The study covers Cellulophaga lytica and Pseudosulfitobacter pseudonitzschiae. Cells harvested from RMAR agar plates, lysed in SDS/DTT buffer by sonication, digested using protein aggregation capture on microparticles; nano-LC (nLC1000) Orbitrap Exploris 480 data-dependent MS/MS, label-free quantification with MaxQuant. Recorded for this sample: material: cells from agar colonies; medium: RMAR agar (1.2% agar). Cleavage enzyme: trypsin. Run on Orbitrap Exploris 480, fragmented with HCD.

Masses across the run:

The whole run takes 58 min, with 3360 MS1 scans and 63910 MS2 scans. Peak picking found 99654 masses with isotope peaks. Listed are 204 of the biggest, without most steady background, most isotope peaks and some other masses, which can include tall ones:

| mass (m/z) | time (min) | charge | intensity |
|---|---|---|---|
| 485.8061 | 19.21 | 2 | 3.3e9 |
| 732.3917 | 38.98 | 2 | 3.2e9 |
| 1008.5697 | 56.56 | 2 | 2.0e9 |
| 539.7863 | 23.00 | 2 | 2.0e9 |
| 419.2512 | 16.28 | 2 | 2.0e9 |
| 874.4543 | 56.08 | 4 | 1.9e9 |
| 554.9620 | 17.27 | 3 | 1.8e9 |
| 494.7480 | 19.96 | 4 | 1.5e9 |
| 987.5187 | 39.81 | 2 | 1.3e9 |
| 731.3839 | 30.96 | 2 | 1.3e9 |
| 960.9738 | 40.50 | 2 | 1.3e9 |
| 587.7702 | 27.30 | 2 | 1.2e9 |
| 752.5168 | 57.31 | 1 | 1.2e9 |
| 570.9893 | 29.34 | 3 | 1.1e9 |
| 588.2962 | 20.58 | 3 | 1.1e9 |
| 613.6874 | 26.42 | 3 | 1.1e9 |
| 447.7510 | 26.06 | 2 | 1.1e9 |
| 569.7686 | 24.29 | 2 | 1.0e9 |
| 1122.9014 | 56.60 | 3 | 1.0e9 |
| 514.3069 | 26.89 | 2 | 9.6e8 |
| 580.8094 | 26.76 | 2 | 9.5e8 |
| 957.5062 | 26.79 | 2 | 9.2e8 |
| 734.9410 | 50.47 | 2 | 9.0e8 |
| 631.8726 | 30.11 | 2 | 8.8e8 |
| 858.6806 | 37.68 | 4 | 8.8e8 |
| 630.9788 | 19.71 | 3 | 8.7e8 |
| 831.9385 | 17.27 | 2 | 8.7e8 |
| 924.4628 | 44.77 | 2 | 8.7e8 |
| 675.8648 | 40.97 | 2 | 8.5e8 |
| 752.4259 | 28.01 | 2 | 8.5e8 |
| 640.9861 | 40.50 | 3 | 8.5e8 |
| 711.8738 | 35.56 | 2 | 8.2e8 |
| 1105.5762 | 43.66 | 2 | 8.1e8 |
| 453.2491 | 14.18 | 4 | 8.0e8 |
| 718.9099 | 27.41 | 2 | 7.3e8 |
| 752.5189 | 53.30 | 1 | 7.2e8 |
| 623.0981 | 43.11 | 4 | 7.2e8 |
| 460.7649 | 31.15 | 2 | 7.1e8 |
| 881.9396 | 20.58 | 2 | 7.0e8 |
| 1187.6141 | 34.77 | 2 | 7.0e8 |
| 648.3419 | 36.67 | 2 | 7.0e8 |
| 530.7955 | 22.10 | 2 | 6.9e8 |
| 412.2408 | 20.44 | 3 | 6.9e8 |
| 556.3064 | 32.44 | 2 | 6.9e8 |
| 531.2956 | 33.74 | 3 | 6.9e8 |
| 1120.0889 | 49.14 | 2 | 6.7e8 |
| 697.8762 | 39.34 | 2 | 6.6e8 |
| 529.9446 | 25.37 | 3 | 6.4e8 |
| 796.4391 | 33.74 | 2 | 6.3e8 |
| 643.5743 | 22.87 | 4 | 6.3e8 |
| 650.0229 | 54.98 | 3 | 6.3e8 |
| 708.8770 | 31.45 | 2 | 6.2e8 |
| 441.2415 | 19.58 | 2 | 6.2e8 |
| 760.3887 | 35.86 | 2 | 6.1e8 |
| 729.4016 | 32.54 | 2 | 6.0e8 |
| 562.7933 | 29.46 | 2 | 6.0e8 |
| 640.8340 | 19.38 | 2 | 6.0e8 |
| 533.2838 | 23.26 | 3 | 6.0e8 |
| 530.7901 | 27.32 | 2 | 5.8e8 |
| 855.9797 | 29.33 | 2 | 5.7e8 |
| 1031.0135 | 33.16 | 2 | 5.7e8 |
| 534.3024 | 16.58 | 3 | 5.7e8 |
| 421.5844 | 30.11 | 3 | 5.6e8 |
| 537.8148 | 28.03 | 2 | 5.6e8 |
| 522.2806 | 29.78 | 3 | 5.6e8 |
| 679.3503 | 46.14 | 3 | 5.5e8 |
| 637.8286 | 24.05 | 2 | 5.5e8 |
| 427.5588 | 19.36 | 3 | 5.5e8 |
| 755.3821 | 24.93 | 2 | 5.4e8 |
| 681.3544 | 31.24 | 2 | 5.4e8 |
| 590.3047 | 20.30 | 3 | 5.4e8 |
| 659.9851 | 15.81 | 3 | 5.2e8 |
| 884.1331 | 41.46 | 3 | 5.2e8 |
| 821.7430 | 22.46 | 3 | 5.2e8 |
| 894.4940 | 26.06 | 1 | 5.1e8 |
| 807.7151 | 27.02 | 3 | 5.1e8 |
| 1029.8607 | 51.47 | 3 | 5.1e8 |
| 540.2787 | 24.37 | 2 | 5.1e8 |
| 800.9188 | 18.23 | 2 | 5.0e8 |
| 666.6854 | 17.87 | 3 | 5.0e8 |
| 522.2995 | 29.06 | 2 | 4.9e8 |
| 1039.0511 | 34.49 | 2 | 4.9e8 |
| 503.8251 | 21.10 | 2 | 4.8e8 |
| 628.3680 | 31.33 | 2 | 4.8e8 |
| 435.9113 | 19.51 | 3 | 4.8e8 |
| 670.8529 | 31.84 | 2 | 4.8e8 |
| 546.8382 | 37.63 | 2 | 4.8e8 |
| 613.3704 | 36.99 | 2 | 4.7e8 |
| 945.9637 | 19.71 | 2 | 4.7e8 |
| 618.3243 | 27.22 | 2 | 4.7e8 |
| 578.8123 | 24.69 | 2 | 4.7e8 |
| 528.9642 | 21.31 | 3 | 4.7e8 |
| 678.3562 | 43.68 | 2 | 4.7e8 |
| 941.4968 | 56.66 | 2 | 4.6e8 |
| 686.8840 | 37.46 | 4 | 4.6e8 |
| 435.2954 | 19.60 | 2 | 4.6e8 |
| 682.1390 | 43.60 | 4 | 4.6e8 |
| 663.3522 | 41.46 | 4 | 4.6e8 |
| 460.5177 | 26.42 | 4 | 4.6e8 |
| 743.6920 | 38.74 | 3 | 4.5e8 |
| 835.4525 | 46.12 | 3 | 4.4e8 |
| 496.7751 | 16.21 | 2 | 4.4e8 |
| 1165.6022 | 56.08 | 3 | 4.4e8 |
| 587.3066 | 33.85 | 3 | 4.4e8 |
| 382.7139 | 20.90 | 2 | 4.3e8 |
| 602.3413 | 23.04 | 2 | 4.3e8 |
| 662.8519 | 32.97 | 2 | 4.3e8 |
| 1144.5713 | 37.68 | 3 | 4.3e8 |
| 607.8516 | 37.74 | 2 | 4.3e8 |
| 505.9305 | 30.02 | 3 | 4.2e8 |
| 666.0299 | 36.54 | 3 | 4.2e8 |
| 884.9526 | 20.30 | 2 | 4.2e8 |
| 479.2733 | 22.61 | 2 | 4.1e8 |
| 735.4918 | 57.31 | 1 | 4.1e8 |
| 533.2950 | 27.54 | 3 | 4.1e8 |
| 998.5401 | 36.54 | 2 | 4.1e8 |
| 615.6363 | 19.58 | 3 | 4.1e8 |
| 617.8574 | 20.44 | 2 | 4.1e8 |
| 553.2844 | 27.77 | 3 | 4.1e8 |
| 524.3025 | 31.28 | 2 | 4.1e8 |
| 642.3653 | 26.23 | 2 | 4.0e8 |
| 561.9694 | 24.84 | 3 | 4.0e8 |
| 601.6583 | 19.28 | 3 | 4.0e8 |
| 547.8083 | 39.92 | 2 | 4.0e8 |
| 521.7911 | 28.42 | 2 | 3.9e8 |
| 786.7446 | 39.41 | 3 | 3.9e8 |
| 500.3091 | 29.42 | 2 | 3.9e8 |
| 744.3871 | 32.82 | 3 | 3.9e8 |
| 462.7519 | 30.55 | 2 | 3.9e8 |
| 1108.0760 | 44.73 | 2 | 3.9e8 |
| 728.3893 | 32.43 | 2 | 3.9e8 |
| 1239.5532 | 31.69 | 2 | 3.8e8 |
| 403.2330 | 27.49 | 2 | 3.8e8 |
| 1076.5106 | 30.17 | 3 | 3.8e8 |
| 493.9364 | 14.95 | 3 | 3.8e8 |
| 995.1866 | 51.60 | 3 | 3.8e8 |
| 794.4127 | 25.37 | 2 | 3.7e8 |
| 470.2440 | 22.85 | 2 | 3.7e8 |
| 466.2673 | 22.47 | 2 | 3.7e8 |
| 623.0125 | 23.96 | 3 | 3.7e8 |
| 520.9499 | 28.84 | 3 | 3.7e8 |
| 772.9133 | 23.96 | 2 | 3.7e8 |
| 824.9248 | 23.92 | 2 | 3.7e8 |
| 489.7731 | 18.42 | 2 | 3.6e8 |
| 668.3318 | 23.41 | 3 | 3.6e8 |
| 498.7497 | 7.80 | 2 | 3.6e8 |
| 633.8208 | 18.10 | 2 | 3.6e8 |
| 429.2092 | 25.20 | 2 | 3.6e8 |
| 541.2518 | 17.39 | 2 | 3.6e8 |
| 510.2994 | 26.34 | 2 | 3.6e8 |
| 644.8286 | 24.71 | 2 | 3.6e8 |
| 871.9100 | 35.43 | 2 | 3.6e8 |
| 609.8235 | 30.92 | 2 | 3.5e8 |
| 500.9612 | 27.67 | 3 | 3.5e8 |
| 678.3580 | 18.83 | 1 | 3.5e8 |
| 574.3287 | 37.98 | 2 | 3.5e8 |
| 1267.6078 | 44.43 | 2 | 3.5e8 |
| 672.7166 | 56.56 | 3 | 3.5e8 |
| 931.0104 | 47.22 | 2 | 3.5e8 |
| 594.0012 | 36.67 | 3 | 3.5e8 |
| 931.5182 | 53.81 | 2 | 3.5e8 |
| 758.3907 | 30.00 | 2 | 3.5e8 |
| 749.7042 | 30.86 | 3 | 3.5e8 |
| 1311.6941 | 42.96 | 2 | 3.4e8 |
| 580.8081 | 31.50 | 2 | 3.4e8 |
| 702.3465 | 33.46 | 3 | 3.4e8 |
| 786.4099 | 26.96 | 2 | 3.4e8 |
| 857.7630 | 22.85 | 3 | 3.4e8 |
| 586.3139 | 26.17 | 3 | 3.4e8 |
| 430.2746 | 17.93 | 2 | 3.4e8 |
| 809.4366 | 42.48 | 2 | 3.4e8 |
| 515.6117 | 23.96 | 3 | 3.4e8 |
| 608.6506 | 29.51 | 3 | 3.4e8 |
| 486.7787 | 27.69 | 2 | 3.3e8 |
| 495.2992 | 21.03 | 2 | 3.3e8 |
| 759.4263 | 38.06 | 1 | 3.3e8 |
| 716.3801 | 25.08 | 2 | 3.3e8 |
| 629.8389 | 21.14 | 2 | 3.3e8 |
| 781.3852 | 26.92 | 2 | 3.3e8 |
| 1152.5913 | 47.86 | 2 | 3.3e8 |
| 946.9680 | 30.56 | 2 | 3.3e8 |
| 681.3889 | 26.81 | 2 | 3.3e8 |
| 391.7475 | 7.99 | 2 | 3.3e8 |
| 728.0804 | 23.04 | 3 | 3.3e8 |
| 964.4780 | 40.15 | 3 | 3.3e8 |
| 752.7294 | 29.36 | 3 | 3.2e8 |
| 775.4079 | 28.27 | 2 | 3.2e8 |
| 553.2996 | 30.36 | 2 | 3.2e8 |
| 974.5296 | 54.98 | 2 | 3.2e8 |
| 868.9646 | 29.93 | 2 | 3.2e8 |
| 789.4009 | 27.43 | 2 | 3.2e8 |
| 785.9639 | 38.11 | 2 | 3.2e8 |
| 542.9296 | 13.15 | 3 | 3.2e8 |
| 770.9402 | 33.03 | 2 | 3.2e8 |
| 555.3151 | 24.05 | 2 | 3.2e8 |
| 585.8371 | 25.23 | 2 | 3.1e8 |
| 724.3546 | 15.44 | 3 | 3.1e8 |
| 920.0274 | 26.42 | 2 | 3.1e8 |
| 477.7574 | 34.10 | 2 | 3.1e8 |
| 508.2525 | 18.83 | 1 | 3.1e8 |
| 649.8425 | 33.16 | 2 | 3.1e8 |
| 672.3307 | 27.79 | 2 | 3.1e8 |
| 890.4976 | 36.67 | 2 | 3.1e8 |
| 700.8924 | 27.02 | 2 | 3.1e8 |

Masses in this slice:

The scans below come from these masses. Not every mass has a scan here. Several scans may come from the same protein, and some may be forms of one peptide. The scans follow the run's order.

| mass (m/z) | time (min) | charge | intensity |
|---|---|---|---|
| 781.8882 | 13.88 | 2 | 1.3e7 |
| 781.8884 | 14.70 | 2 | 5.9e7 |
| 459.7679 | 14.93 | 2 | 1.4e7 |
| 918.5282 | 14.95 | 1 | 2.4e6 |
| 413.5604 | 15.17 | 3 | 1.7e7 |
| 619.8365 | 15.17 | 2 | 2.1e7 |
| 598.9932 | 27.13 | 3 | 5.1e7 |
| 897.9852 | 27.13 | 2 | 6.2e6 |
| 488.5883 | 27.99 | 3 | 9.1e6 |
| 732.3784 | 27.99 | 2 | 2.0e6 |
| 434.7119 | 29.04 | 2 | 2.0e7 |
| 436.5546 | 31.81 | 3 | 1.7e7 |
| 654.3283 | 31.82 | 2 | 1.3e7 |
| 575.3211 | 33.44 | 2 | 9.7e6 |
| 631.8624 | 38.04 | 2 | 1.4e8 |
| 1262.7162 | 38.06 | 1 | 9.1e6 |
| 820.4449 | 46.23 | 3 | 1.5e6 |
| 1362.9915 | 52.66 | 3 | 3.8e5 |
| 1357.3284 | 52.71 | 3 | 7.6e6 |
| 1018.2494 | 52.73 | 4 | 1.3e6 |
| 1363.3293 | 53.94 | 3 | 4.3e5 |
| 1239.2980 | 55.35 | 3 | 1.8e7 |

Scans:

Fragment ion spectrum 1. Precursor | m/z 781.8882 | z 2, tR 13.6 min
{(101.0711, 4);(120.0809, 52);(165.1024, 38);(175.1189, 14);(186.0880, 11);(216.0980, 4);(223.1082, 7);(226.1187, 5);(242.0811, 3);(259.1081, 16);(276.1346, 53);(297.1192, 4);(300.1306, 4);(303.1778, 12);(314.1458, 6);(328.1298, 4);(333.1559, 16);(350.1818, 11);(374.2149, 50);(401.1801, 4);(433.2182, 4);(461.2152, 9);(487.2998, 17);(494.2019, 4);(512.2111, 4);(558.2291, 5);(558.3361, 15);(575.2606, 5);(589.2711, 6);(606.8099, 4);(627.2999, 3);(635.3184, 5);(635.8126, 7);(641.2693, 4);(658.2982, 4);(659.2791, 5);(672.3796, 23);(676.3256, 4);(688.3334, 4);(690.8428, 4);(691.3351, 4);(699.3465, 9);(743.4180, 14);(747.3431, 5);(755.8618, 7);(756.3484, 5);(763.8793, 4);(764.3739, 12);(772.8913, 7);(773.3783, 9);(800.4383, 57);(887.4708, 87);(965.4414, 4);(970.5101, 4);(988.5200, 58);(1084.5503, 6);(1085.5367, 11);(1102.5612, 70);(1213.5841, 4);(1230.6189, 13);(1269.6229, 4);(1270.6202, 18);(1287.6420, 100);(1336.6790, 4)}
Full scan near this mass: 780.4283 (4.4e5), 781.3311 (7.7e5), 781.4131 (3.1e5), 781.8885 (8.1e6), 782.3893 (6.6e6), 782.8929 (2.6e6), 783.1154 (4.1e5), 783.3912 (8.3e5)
Labelled peaks: 1287.6420: y13, 887.4708: y9, 1102.5612: y11, 988.5200: y10, 800.4383: y8, 276.1346: b2, 120.0809: immonium F, 374.2149: y3, 672.3796: y6, 1270.6202: y13-NH3, 487.2998: y4, 259.1081: b2-NH3, 333.1559: b3, 558.3361: y5, 743.4180: y7, 175.1189: y1, 1230.6189: y12, 303.1778: y2, 186.0880: internal QG, 1085.5367: y11-NH3, 461.2152: b4, 699.3465: y14-H2O++, 773.3783: precursor-NH3++, 635.8126: y13-NH3++, 1084.5503: y11-H2O, 314.1458: internal QGQ, 659.2791: b6-NH3, 575.2606: b5, 558.2291: b5-NH3, 635.3184: y13-H2O++, 1269.6229: y13-H2O, 300.1306: internal GQN, 401.1801: internal GQNT, 606.8099: y12-H2O++, 1213.5841: y12-NH3, 216.0980: internal NT, 970.5101: y10-H2O, 658.2982: b6-H2O, 101.0711: immonium Q, 433.2182: a4
Match: FQGQNTSGANAIAQR (0.99)
Protein: Aminotransferase (Celly_0638, F0RB71)

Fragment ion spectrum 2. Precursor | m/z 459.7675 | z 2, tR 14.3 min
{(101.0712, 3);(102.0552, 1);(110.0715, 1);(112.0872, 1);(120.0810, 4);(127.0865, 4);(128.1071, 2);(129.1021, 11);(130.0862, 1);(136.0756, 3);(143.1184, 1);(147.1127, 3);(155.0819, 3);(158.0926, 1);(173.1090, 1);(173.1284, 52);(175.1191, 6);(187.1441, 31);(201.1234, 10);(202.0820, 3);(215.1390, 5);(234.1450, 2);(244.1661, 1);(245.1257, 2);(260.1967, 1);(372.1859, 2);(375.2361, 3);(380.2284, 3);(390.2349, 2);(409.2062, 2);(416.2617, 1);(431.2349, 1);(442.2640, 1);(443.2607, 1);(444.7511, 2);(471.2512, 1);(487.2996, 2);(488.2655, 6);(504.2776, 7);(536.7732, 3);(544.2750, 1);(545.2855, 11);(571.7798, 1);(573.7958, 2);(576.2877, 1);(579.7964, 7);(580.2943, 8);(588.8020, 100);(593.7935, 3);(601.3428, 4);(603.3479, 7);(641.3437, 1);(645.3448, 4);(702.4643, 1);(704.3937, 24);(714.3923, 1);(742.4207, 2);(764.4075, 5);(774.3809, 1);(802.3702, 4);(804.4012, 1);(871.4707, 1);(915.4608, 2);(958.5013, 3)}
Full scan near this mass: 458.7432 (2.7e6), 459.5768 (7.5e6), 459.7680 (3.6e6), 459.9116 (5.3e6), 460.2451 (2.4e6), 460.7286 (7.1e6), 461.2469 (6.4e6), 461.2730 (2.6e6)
Labelled peaks: 187.1441: a2, 704.3937: y7, 129.1021: y1-H2O, 504.2776: y5, 603.3479: y6, 215.1390: b2, 147.1127: y1, 372.1859: internal TVNG, 234.1450: y2, 390.2349: y4, 130.0862: y1-NH3
Match: TITVNGVSK (0.99)
Protein: Aminotransferase (Celly_0638, F0RB71)

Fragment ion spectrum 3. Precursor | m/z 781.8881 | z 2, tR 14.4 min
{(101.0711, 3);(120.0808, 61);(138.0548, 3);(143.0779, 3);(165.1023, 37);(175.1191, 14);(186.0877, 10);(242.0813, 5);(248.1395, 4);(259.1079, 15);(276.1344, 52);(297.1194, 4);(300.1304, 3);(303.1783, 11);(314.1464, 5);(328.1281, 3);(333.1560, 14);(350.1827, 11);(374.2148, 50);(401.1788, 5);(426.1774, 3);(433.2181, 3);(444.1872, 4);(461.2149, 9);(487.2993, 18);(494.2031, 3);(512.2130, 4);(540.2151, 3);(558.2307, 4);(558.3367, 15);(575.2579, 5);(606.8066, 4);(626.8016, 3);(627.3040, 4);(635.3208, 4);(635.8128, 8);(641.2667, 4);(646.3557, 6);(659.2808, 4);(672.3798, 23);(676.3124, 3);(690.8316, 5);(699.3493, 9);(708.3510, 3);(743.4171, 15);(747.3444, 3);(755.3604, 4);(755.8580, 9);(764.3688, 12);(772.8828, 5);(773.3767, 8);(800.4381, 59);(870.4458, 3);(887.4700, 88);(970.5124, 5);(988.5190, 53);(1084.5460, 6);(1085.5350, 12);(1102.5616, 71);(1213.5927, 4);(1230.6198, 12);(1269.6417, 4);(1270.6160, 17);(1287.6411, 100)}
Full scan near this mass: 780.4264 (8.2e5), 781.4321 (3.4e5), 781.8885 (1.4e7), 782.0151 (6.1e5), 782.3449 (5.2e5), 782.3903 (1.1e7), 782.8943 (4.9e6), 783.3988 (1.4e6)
Same precursor as scan 1. Shared peaks include that scan's y6, y7, y8, y9, y10, y11, y12 and y13.
Labelled peaks: 1287.6411: y13, 887.4700: y9, 1102.5616: y11, 120.0808: immonium F, 800.4381: y8, 988.5190: y10, 276.1344: b2, 374.2148: y3, 672.3798: y6, 487.2993: y4, 1270.6160: y13-NH3, 259.1079: b2-NH3, 743.4171: y7, 558.3367: y5, 333.1560: b3, 175.1191: y1, 1230.6198: y12, 1085.5350: y11-NH3, 303.1783: y2, 186.0877: internal QG, 461.2149: b4, 699.3493: y14-H2O++, 635.8128: y13-NH3++, 773.3767: precursor-NH3++, 1084.5460: y11-H2O, 401.1788: internal GQNT, 314.1464: internal QGQ, 772.8828: precursor-H2O++, 970.5124: y10-H2O, 575.2579: b5, 635.3208: y13-H2O++, 1269.6417: y13-H2O, 558.2307: b5-NH3, 606.8066: y12-H2O++, 659.2808: b6-NH3, 248.1395: a2, 1213.5927: y12-NH3, 444.1872: b4-NH3, 101.0711: immonium Q, 708.3510: y14++, 300.1304: internal GQN, 433.2181: a4, 676.3124: b6, 870.4458: y9-NH3
Match: FQGQNTSGANAIAQR (0.99)
Protein: Aminotransferase (Celly_0638, F0RB71)

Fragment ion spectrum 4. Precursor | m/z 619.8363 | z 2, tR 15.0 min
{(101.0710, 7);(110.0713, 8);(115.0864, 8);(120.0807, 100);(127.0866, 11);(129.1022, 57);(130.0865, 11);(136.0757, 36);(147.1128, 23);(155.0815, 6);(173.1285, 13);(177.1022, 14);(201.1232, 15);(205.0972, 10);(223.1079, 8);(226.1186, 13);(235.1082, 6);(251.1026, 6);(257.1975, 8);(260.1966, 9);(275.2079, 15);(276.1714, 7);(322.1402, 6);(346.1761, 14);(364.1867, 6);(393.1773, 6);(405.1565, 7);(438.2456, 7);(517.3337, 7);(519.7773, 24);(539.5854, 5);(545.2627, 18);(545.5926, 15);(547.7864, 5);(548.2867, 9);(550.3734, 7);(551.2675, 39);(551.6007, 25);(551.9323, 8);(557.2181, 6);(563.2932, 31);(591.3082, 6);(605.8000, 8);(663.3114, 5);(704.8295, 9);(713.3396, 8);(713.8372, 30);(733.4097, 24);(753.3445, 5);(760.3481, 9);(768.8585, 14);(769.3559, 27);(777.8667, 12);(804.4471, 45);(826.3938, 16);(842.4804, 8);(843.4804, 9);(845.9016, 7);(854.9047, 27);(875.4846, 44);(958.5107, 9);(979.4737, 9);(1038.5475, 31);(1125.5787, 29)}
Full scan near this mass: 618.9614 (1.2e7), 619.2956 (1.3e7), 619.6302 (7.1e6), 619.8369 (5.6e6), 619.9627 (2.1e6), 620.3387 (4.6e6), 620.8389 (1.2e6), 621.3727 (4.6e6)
Labelled peaks: 129.1022: y1-H2O, 804.4471: y7, 875.4846: y8, 136.0757: immonium Y, 563.2932: y10++, 1038.5475: y9, 1125.5787: y10, 519.7773: y9++, 733.4097: y6, 147.1128: y1, 201.1232: b2, 346.1761: b3-H2O, 173.1285: a2, 130.0865: y1-NH3, 979.4737: b9, 260.1966: y2, 438.2456: y8++, 517.3337: y4, 393.1773: internal SYAA, 322.1402: internal SYA, 364.1867: b3
Match: ISYAASEKELK (0.99)
Protein: Aminotransferase (Celly_0638, F0RB71)

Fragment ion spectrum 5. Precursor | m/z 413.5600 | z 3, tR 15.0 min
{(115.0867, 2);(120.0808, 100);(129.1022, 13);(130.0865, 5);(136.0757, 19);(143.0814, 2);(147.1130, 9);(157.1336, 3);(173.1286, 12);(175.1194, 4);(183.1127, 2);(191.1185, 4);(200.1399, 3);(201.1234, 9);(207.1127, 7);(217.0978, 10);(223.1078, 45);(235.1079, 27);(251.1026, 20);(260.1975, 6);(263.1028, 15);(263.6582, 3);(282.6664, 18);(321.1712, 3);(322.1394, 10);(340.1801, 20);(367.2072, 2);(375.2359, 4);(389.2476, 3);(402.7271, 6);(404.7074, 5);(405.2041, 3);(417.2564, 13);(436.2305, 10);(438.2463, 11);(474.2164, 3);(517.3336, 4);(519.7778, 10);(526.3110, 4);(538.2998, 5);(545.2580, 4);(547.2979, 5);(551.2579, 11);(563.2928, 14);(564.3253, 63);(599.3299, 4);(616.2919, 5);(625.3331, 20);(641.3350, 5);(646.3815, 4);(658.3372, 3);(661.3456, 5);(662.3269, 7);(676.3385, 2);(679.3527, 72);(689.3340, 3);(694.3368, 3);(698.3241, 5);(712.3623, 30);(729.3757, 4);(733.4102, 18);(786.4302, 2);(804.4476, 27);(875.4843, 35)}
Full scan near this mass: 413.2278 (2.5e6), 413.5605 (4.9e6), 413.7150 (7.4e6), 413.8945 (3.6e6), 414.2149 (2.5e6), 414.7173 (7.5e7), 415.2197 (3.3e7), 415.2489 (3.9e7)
The same neutral mass as scan 4, in a different charge state and at about the same time. Shared peaks include that scan's y2, y4, y6, y7, y8, y8++, y9++ and y10++.
Labelled peaks: 875.4843: y8, 804.4476: y7, 136.0757: immonium Y, 733.4102: y6, 563.2928: y10++, 129.1022: y1-H2O, 173.1286: a2, 438.2463: y8++, 322.1394: internal SYA, 519.7778: y9++, 147.1130: y1, 201.1234: b2, 260.1975: y2, 402.7271: y7++, 130.0865: y1-NH3, 517.3336: y4, 646.3815: y5, 474.2164: internal SEKE, 367.2072: y6++, 786.4302: y7-H2O, 183.1127: b2-H2O
Match: ISYAASEKELK (0.99)
Protein: Aminotransferase (Celly_0638, F0RB71)

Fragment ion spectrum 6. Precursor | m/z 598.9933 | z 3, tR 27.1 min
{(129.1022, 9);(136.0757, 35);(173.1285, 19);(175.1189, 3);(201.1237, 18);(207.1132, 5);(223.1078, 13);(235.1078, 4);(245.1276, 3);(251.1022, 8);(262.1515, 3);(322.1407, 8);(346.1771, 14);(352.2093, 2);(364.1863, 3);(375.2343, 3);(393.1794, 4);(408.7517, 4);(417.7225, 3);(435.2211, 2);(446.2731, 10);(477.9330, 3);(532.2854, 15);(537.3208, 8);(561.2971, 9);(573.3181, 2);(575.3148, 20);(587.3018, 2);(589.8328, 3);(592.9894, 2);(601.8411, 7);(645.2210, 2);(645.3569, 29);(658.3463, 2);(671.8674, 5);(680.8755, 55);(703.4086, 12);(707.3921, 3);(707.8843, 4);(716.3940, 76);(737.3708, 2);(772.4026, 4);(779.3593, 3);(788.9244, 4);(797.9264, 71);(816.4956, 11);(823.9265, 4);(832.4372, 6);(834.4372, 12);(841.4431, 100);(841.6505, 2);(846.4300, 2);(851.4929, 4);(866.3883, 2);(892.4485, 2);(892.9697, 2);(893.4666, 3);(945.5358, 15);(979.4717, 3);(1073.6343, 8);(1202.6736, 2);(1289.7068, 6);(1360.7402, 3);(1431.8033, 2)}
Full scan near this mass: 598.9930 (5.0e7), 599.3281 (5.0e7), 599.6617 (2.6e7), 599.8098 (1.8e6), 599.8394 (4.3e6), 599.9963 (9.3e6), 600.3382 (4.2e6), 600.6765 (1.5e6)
Compared with scan 5, the neutral mass is about 556.30 Da heavier. Shared peaks include scan 5's b2. Moved by the same mass: that scan's y1 to 703.4086 (y6 here), y2 to 816.4956 (y7 here), y4 to 1073.6343 (y9 here), y5 to 1202.6736 (y10 here), y6 to 1289.7068 (y11 here).
Labelled peaks: 841.4431: y15++, 716.3940: y13++, 797.9264: y14++, 680.8755: y12++, 136.0757: immonium Y, 645.3569: y11++, 575.3148: y5, 173.1285: a2, 201.1237: b2, 945.5358: y8, 532.2854: y14+++, 346.1771: b3-H2O, 223.1078: internal SY-CO, 703.4086: y6, 816.4956: y7, 446.2731: y4, 561.2971: y15+++, 537.3208: y9++, 251.1022: internal SY, 322.1407: internal SYA, 1073.6343: y9, 601.8411: y10++, 832.4372: y15-H2O++, 1289.7068: y11, 671.8674: y12-H2O++, 207.1132: internal YA-CO, 235.1078: internal YA, 788.9244: y14-H2O++, 393.1794: internal SYAA, 408.7517: y7++, 707.8843: y13-NH3++, 707.3921: y13-H2O++, 477.9330: y13+++, 262.1515: y2, 979.4717: b9, 175.1189: y1, 364.1863: b3, 1360.7402: y12, 245.1276: y2-NH3, 375.2343: y3, 352.2093: y6++, 1202.6736: y10, 435.2211: b4, 592.9894: precursor-H2O+++
Match: ISYAASEKELKEAISR (0.99)
Protein: Aminotransferase (Celly_0638, F0RB71)

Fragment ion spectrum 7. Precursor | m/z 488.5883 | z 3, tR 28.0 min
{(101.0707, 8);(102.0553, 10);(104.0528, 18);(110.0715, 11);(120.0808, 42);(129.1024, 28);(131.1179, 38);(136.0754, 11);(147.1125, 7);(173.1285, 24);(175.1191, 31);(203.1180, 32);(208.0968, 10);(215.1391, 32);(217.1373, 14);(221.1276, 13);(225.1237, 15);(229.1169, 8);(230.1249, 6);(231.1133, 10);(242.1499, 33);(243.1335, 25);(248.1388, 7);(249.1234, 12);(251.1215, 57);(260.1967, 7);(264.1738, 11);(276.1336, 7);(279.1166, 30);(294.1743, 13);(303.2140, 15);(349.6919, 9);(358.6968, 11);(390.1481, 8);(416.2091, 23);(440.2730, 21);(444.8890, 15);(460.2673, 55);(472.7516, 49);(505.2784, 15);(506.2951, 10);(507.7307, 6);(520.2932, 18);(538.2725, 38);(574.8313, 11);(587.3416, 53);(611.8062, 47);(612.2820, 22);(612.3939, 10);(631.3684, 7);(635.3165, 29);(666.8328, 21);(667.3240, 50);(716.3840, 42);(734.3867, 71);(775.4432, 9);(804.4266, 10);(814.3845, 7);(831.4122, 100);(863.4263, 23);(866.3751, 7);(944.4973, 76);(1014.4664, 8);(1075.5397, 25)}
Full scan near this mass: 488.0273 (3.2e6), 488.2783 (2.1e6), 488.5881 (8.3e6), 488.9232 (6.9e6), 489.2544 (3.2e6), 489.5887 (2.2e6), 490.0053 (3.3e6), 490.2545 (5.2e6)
Labelled peaks: 831.4122: y6, 944.4973: y7, 251.1215: internal FM-CO, 587.3416: y4, 667.3240: y10-NH3++, 472.7516: y7++, 611.8062: y9++, 120.0808: immonium F, 716.3840: y5, 538.2725: y8++, 242.1499: b2, 175.1191: y1, 279.1166: internal FM, 1075.5397: y8, 416.2091: y6++, 440.2730: y3, 666.8328: y10-H2O++, 104.0528: immonium M, 303.2140: y2, 225.1237: b2-NH3, 294.1743: y4++, 110.0715: immonium H, 358.6968: y5++, 102.0553: immonium E, 349.6919: y5-H2O++, 229.1169: internal ID, 101.0707: immonium Q, 814.3845: y6-NH3, 248.1388: internal QF-CO, 276.1336: internal QF
Match: IQFMIDEFHKR (0.99)
Protein: Aminotransferase (Celly_0638, F0RB71)
Probably co-isolated: LEVDTLMR/2 at m/z 488.76, with 243.1335: b2, 520.2932: y4, 635.3165: y5, 734.3867: y6, 863.4263: y7

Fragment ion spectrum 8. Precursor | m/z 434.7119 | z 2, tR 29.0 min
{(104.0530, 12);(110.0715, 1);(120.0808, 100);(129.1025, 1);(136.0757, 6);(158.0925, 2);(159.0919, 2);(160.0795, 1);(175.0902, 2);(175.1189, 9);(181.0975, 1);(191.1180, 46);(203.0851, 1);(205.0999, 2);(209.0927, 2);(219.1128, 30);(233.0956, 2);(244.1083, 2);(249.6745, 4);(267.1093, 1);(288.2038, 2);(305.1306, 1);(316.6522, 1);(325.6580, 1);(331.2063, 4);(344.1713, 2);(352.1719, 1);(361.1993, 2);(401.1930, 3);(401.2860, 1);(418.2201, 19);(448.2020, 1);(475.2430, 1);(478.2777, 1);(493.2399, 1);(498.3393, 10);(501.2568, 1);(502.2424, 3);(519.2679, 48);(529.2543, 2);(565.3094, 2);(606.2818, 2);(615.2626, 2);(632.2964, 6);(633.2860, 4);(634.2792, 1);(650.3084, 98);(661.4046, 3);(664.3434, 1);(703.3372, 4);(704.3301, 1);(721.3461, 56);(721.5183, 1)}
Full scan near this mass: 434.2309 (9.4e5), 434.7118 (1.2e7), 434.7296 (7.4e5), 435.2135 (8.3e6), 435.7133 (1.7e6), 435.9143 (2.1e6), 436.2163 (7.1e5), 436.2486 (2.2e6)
Labelled peaks: 120.0808: immonium F, 650.3084: y5, 721.3461: y6, 519.2679: y4, 191.1180: a2, 219.1128: b2, 418.2201: y3, 104.0530: immonium M, 175.1189: y1, 632.2964: y5-H2O, 633.2860: y5-NH3, 703.3372: y6-H2O, 401.1930: y3-NH3, 502.2424: y4-NH3, 344.1713: y2-NH3, 233.0956: internal MT, 205.0999: internal MT-CO, 175.0902: internal AM-CO, 159.0919: immonium W, 244.1083: internal GW, 361.1993: y2, 158.0925: y1-NH3, 316.6522: y5-H2O++, 501.2568: y4-H2O, 352.1719: y6-H2O++, 203.0851: internal AM, 325.6580: y5++
Match: FAMTGWR (0.99)
Protein: Aminotransferase (Celly_0638, F0RB71)

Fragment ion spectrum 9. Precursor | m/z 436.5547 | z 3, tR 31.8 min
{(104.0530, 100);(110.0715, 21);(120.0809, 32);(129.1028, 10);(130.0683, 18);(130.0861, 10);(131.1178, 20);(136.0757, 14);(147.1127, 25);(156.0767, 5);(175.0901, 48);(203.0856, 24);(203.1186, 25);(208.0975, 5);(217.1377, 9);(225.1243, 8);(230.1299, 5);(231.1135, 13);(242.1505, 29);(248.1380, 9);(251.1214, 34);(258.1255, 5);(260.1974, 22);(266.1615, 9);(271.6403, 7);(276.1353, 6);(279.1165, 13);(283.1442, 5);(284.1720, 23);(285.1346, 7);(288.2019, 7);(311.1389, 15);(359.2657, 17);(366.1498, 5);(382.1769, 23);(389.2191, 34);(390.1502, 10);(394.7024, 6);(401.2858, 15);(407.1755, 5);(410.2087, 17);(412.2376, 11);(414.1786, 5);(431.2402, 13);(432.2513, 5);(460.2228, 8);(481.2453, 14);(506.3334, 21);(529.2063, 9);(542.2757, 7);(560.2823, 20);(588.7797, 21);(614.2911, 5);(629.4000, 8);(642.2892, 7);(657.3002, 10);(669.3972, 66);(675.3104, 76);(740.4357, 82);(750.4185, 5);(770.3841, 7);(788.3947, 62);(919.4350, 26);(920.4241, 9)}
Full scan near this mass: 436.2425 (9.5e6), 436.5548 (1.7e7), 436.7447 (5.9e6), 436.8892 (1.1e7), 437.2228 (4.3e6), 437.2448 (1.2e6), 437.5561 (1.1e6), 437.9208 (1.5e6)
Against scan 7, this peptide measures about 156.10 Da lighter. Shared peaks include that scan's b2. Shifted by that mass: scan 7's y2 to 147.1127 (y1 here), y3 to 284.1720 (y2 here), y4 to 431.2402 (y3 here), y5 to 560.2823 (y4 here), y6 to 675.3104 (y5 here).
Labelled peaks: 104.0530: immonium M, 675.3104: y5, 788.3947: y6, 389.2191: b3, 251.1214: internal FM-CO, 120.0809: immonium F, 242.1505: b2, 919.4350: y7, 147.1127: y1, 284.1720: y2, 110.0715: immonium H, 588.7797: y9-H2O++, 560.2823: y4, 431.2402: y3, 279.1165: internal FM, 657.3002: y5-H2O, 129.1028: y1-H2O, 130.0861: y1-NH3, 248.1380: internal QF-CO, 266.1615: y2-H2O, 529.2063: internal DEFH, 460.2228: y7++, 225.1243: b2-NH3, 285.1346: internal FH, 542.2757: y4-H2O, 770.3841: y6-H2O, 271.6403: y4-H2O++, 276.1353: internal QF, 394.7024: y6++, 414.1786: internal EFH, 407.1755: internal QFM
Match: IQFMIDEFHK (0.99)
Protein: Aminotransferase (Celly_0638, F0RB71)
Probably co-isolated: MAYFVLK/2 at m/z 436.24, with 203.0856: b2, 260.1974: y2, 359.2657: y3, 366.1498: b3, 506.3334: y4, 669.3972: y5, 740.4357: y6

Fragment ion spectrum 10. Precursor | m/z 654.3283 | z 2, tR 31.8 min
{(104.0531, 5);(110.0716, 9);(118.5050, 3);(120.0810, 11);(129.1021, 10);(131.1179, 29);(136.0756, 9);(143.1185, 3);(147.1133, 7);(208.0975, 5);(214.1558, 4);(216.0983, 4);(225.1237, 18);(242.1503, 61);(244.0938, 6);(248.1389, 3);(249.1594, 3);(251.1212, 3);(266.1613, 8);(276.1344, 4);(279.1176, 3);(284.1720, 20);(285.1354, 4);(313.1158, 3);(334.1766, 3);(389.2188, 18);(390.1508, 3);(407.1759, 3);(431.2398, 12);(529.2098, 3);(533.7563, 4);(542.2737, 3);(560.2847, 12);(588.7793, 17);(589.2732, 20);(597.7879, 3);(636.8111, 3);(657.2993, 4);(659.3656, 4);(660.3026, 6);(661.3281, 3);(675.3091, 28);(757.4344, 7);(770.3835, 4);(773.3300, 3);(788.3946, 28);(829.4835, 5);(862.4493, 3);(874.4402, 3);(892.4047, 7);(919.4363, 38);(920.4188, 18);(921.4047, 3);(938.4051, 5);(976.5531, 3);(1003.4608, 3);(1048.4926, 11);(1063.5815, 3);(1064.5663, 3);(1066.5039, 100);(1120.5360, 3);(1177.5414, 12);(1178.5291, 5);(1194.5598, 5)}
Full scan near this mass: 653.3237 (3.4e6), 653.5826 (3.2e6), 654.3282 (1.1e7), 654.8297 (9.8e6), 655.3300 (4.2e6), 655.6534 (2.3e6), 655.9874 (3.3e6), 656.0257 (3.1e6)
Same neutral mass as scan 9, in a different charge state and at about the same time. The peaks in common include that scan's b3, y1, y2, y3, y4, y5, y6 and y7.
Labelled peaks: 1066.5039: y8, 242.1503: b2, 919.4363: y7, 675.3091: y5, 788.3946: y6, 284.1720: y2, 589.2732: y9-NH3++, 389.2188: b3, 225.1237: b2-NH3, 588.7793: y9-H2O++, 431.2398: y3, 560.2847: y4, 1177.5414: y9-NH3, 1048.4926: y8-H2O, 120.0810: immonium F, 129.1021: y1-H2O, 110.0716: immonium H, 266.1613: y2-H2O, 147.1133: y1, 1194.5598: y9, 104.0531: immonium M, 214.1558: a2, 770.3835: y6-H2O, 285.1354: internal FH, 276.1344: internal QF, 657.2993: y5-H2O, 533.7563: y8++, 542.2737: y4-H2O, 597.7879: y9++, 407.1759: internal QFM, 251.1212: internal FM-CO, 279.1176: internal FM, 248.1389: internal QF-CO
Match: IQFMIDEFHK (0.99)
Protein: Aminotransferase (Celly_0638, F0RB71)

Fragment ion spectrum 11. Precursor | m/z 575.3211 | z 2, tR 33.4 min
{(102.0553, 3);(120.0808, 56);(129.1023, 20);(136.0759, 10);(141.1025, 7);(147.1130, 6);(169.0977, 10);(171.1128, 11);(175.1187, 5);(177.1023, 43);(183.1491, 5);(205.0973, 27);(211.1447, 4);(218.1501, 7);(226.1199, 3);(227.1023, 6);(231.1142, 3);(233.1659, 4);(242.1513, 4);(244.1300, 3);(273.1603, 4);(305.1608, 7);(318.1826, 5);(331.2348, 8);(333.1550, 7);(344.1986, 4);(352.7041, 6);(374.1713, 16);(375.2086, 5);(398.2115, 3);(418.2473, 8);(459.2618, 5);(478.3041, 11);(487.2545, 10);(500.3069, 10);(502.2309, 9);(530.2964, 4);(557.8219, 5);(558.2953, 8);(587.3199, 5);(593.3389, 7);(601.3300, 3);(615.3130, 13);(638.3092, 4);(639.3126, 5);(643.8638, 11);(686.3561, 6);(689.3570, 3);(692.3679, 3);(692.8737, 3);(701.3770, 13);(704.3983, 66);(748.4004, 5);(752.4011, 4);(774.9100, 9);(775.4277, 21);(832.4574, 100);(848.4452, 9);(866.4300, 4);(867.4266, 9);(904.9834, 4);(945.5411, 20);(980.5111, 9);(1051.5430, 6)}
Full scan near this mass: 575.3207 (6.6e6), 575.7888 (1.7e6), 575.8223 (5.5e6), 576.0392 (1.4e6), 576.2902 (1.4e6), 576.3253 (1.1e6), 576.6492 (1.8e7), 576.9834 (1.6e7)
Labelled peaks: 832.4574: y8, 704.3983: y6, 120.0808: immonium F, 177.1023: a2, 205.0973: b2, 129.1023: y1-H2O, 945.5411: y9, 374.1713: internal PEF, 478.3041: y4, 171.1128: internal IG, 487.2545: internal PEFI, 169.0977: internal AP, 558.2953: internal PEFIA, 331.2348: y3, 218.1501: y2, 141.1025: internal AP-CO, 352.7041: y6++, 147.1130: y1, 227.1023: internal PE, 318.1826: b3, 242.1513: internal IGA, 102.0553: immonium E, 226.1199: internal GAP
Match: GFIGAPEFIAK (0.99)
Protein: Aminotransferase (Celly_0638, F0RB71)

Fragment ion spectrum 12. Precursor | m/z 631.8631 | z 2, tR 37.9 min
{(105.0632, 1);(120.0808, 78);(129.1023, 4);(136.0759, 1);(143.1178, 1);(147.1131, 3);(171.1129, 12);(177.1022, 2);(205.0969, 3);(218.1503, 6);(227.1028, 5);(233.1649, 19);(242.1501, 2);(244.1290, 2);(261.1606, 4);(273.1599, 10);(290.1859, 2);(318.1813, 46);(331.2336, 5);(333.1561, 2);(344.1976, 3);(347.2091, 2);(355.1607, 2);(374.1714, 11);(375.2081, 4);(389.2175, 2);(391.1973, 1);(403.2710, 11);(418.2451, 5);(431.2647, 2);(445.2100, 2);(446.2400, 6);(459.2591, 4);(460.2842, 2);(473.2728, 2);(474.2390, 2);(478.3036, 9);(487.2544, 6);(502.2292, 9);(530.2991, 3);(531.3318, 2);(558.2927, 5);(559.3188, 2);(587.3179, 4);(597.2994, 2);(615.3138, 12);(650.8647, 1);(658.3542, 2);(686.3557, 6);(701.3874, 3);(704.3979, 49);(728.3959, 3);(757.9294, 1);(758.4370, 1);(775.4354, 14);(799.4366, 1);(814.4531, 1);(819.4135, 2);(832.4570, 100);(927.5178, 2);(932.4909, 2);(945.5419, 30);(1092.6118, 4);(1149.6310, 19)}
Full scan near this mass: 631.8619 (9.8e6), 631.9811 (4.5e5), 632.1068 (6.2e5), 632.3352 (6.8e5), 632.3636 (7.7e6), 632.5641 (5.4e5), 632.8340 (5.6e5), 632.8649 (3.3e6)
Relative to scan 11, the neutral mass is about 113.08 Da heavier. Recurring here: that scan's y1, y2, y3, y4, y6, y8 and y9. Shifted by that mass: that scan's b2 to 318.1813 (b3 here), b3 to 431.2647 (b4 here).
Labelled peaks: 832.4570: y8, 120.0808: immonium F, 704.3979: y6, 318.1813: b3, 945.5419: y9, 1149.6310: y11, 233.1649: internal FI-CO, 775.4354: y7, 171.1129: b2, 403.2710: a4, 374.1714: internal PEF, 478.3036: y4, 487.2544: internal PEFI, 218.1503: y2, 558.2927: internal PEFIA, 227.1028: internal PE, 331.2336: y3, 129.1023: y1-H2O, 261.1606: internal FI, 1092.6118: y10, 205.0969: internal GF, 147.1131: y1, 177.1022: internal GF-CO, 559.3188: b6, 445.2100: internal APEF, 531.3318: a6, 242.1501: internal IGA, 290.1859: a3, 355.1607: internal GAPE, 431.2647: b4, 932.4909: b9, 389.2175: internal FIGA, 473.2728: y9++, 814.4531: y8-H2O, 143.1178: a2
Match: IGFIGAPEFIAK (0.99)
Protein: Aminotransferase (Celly_0638, F0RB71)

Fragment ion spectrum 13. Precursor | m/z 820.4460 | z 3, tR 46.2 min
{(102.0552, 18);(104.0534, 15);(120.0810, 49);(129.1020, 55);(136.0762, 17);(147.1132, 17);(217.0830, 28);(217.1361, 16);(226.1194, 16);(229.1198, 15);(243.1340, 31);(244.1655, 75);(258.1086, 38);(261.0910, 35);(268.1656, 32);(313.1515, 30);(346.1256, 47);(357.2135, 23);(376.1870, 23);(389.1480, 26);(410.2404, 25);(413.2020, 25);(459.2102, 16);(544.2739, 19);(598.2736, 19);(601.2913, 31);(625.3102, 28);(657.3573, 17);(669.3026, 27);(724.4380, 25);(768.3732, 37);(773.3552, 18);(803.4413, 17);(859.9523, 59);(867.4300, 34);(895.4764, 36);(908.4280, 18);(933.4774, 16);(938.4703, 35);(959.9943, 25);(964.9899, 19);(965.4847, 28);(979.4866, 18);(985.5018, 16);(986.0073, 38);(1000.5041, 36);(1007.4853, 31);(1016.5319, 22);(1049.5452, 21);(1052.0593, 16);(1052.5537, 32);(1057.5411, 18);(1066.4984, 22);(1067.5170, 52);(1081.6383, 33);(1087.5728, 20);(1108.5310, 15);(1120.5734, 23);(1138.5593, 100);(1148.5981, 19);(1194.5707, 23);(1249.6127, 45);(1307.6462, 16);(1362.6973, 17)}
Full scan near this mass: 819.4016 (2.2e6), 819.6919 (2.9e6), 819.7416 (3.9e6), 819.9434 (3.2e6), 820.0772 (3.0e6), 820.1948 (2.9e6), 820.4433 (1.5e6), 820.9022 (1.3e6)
Compared with scan 10, the neutral mass is about 1151.67 Da heavier. The peaks in common include that scan's y1, y8 and y9.
Labelled peaks: 859.9523: y14++, 129.1020: y1-H2O, 120.0810: immonium F, 895.4764: y15++, 1052.5537: y18++ 13C, 268.1656: b3-H2O, 959.9943: y16++, 410.2404: b5-H2O, 357.2135: b4, 1194.5707: y9, 1016.5319: y17++, 1066.4984: y8, 1087.5728: y19++, 1148.5981: b21-NH3++, 102.0552: immonium E, 147.1132: y1, 1052.0593: y18++, 1307.6462: y10, 104.0534: immonium M
Match: ATIAALEAPVSKIQFMIDEFHK (0.90)
Protein: Aminotransferase (Celly_0638, F0RB71)
Probably co-isolated: AADMIAEAVVAMEYR/2 at m/z 820.40, with 258.1086: b3, 389.1480: b4, 669.3026: y5, 768.3732: y6, 773.3552: b8, 1067.5170: y9, 1138.5593: y10

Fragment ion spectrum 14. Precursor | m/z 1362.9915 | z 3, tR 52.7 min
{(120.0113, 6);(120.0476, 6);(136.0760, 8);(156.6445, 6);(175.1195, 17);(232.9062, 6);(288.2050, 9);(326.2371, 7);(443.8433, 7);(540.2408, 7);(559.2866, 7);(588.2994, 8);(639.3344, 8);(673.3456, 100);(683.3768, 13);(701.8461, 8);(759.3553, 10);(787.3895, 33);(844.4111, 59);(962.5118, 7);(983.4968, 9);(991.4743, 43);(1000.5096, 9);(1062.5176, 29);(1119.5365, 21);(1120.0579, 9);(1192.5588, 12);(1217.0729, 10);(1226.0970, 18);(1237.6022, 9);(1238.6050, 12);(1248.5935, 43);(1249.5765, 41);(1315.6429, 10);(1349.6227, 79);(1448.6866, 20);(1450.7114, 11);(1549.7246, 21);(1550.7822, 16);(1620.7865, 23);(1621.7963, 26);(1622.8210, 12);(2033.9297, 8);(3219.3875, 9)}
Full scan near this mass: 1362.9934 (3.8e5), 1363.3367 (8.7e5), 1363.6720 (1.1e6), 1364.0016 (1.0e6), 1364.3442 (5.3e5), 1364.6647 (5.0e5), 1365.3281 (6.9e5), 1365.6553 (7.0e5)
Labelled peaks: 673.3456: y5, 1349.6227: y12, 844.4111: y7, 991.4743: y8, 1248.5935: y11, 787.3895: y6, 1062.5176: y9, 1621.7963: y15 13C, 1620.7865: y15, 1549.7246: b15, 1448.6866: y13, 175.1195: y1, 683.3768: b7-H2O, 1315.6429: b13, 1000.5096: b10, 288.2050: y2, 588.2994: b6, 136.0760: immonium Y
Match: TLNGTTINNASDLSM[+15.9949]YLLENANVATVTGEAFGNPNC[+71.0371]IR with an M+1 precursor (0.55) / TLNGTTINNASDLSM[+15.9949]YLLENAN[+0.9840]VATVTGEAFGNPNC[+71.0371]IR (0.15) / TLNGTTINNASDLSM[+15.9949]YLLEN[+0.9840]ANVATVTGEAFGNPNC[+71.0371]IR (0.15)
Protein: Aminotransferase (Celly_0638, F0RB71)

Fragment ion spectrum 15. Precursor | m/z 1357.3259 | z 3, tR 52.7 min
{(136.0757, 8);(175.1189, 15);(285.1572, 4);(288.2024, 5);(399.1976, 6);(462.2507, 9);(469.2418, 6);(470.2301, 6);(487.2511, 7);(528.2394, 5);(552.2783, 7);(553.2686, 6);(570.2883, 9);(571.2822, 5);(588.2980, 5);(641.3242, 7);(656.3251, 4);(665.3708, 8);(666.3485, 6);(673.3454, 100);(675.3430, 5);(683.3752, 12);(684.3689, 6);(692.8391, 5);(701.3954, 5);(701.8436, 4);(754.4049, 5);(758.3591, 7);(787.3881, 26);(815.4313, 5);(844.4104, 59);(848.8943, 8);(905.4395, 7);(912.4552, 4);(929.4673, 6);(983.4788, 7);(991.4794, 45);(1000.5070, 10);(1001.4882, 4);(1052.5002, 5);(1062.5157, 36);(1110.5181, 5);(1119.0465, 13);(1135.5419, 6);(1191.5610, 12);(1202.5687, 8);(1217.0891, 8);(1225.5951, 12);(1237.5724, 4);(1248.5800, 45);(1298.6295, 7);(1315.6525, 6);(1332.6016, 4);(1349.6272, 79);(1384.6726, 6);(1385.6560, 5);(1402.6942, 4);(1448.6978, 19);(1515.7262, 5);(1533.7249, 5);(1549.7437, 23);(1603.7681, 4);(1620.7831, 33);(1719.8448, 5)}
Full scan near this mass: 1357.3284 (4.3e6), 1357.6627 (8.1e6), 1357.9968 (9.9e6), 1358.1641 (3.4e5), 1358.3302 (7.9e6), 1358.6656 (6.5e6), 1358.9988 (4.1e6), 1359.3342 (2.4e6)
Labelled peaks: 673.3454: y5, 1349.6272: y12, 844.4104: y7, 991.4794: y8, 1248.5800: y11, 1062.5157: y9, 1620.7831: y15, 787.3881: y6, 1549.7437: y14, 1448.6978: y13, 175.1189: y1, 1191.5610: y10, 683.3752: b7-H2O, 1000.5070: b10, 570.2883: b6-H2O, 462.2507: y3, 136.0757: immonium Y, 1202.5687: b12, 983.4788: b10-NH3, 1298.6295: b13-NH3, 487.2511: b5, 929.4673: b9, 1315.6525: b13, 399.1976: internal NANV, 1384.6726: b14-H2O, 469.2418: b5-H2O, 470.2301: b5-NH3, 1719.8448: y16, 1533.7249: b15, 1385.6560: b14-NH3, 815.4313: b8, 288.2024: y2, 588.2980: b6, 1515.7262: b15-H2O, 1332.6016: y12-NH3, 1402.6942: b14, 656.3251: y5-NH3, 285.1572: internal LNG, 1603.7681: y15-NH3
Match: TLNGTTINNASDLSMYLLENANVATVTGEAFGNPNC[+71.0371]IR (0.90)
Protein: Aminotransferase (Celly_0638, F0RB71)

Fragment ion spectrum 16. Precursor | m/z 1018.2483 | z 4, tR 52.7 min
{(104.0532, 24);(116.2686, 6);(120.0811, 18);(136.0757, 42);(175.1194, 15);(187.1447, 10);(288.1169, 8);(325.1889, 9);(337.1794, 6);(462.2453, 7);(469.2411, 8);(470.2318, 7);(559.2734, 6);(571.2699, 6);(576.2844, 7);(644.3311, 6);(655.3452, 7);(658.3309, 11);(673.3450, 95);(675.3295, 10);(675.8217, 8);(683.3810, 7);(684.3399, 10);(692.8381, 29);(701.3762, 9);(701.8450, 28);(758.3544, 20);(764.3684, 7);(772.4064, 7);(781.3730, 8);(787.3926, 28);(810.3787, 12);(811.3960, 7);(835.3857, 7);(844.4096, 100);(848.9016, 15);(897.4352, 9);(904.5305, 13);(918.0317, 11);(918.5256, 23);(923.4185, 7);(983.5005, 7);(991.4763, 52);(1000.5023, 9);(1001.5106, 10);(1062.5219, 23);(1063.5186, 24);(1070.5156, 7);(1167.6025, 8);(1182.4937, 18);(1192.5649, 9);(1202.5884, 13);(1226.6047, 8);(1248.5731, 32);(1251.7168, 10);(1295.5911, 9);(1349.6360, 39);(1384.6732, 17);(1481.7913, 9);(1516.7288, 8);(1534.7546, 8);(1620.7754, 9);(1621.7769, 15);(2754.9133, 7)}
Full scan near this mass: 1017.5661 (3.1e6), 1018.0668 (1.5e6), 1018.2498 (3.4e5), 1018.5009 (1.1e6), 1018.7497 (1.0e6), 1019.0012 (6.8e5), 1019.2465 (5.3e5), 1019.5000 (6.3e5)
Same neutral mass as scan 15, at another charge and at about the same time. Shared peaks include that scan's y5, y6, y7, y8, y9, y11, y12 and y15.
Labelled peaks: 844.4096: y7, 673.3450: y5, 991.4763: y8, 136.0757: immonium Y, 1349.6360: y12, 1248.5731: y11, 787.3926: y6, 1063.5186: y9 13C, 104.0532: immonium M, 1062.5219: y9, 120.0811: immonium F, 1384.6732: b14-H2O, 175.1194: y1, 1621.7769: y15 13C, 1202.5884: b12, 675.3295: y12++, 1001.5106: b10 13C, 187.1447: a2, 1620.7754: y15, 1000.5023: b10, 701.3762: b7, 288.1169: internal TGE, 469.2411: b5-H2O, 576.2844: y4, 1070.5156: b11-NH3, 462.2453: y3, 470.2318: b5-NH3, 683.3810: b7-H2O, 559.2734: y4-NH3, 337.1794: y5++, 571.2699: b6-NH3
Match: TLNGTTINNASDLSMYLLENANVATVTGEAFGNPNC[+71.0371]IR (0.90)
Protein: Aminotransferase (Celly_0638, F0RB71)

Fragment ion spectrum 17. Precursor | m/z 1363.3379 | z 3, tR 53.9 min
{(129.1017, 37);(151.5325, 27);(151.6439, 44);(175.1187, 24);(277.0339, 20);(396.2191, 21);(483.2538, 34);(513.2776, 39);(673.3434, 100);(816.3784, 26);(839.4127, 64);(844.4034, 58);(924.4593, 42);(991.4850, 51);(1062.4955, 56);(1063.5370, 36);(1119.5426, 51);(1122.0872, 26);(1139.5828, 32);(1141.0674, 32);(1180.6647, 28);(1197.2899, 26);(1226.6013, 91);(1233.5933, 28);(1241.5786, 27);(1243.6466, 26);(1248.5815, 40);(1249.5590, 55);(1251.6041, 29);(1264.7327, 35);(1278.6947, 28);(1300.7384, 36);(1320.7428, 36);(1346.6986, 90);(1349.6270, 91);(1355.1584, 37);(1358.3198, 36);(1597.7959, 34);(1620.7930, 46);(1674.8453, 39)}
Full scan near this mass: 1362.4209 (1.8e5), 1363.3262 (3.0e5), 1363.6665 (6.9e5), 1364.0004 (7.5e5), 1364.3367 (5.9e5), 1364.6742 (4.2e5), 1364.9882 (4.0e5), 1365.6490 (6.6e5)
Labelled peaks: 673.3434: y5, 1349.6270: y12, 844.4034: y7, 1062.4955: y9, 991.4850: y8, 1620.7930: y15, 1248.5815: y11, 175.1187: y1
Match: TLNGTTINNASDLSM[+15.9949]YLLENANVATVTGEAFGNPNC[+71.0371]IR with an M+2 precursor (0.55) / other (0.45)
Protein: Aminotransferase (Celly_0638, F0RB71), if the peptide is right

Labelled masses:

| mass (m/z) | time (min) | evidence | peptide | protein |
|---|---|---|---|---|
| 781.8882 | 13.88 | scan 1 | FQGQNTSGANAIAQR | Aminotransferase (F0RB71) |
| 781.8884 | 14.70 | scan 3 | FQGQNTSGANAIAQR | Aminotransferase (F0RB71) |
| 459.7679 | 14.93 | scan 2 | TITVNGVSK | Aminotransferase (F0RB71) |
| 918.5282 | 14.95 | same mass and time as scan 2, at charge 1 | TITVNGVSK | Aminotransferase (F0RB71) |
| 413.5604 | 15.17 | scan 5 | ISYAASEKELK | Aminotransferase (F0RB71) |
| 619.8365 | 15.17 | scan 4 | ISYAASEKELK | Aminotransferase (F0RB71) |
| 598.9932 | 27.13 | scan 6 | ISYAASEKELKEAISR | Aminotransferase (F0RB71) |
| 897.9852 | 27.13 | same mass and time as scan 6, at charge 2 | ISYAASEKELKEAISR | Aminotransferase (F0RB71) |
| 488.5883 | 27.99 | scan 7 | IQFMIDEFHKR | Aminotransferase (F0RB71) |
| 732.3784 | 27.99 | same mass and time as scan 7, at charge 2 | IQFMIDEFHKR | Aminotransferase (F0RB71) |
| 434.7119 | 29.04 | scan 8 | FAMTGWR | Aminotransferase (F0RB71) |
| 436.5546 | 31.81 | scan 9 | IQFMIDEFHK | Aminotransferase (F0RB71) |
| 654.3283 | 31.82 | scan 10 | IQFMIDEFHK | Aminotransferase (F0RB71) |
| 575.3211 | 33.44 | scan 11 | GFIGAPEFIAK | Aminotransferase (F0RB71) |
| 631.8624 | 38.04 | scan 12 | IGFIGAPEFIAK | Aminotransferase (F0RB71) |
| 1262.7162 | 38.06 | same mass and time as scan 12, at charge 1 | IGFIGAPEFIAK | Aminotransferase (F0RB71) |
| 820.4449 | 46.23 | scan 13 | ATIAALEAPVSKIQFMIDEFHK | Aminotransferase (F0RB71) |
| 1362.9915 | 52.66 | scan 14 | TLNGTTINNASDLSM[+15.9949]YLLENANVATVTGEAFGNPNC[+71.0371]IR with an M+1 precursor (uncertain) | Aminotransferase (F0RB71) |
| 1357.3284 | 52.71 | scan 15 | TLNGTTINNASDLSMYLLENANVATVTGEAFGNPNC[+71.0371]IR | Aminotransferase (F0RB71) |
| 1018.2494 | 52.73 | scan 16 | TLNGTTINNASDLSMYLLENANVATVTGEAFGNPNC[+71.0371]IR | Aminotransferase (F0RB71) |
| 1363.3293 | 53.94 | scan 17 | TLNGTTINNASDLSM[+15.9949]YLLENANVATVTGEAFGNPNC[+71.0371]IR with an M+2 precursor (uncertain) | Aminotransferase (F0RB71), if the peptide is right |
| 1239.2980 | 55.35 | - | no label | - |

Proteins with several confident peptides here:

- Scans 1, 2, 3, 4, 5, 6, 7, 8, 9, 10, 11, 12, 13, 14, 15 and 16: 11 peptides of Aminotransferase (Celly_0638, F0RB71). These scans cover residues 230-238, 240-258, 263-300 and 336-389 of its 394 residues. Scan 17 may belong here too.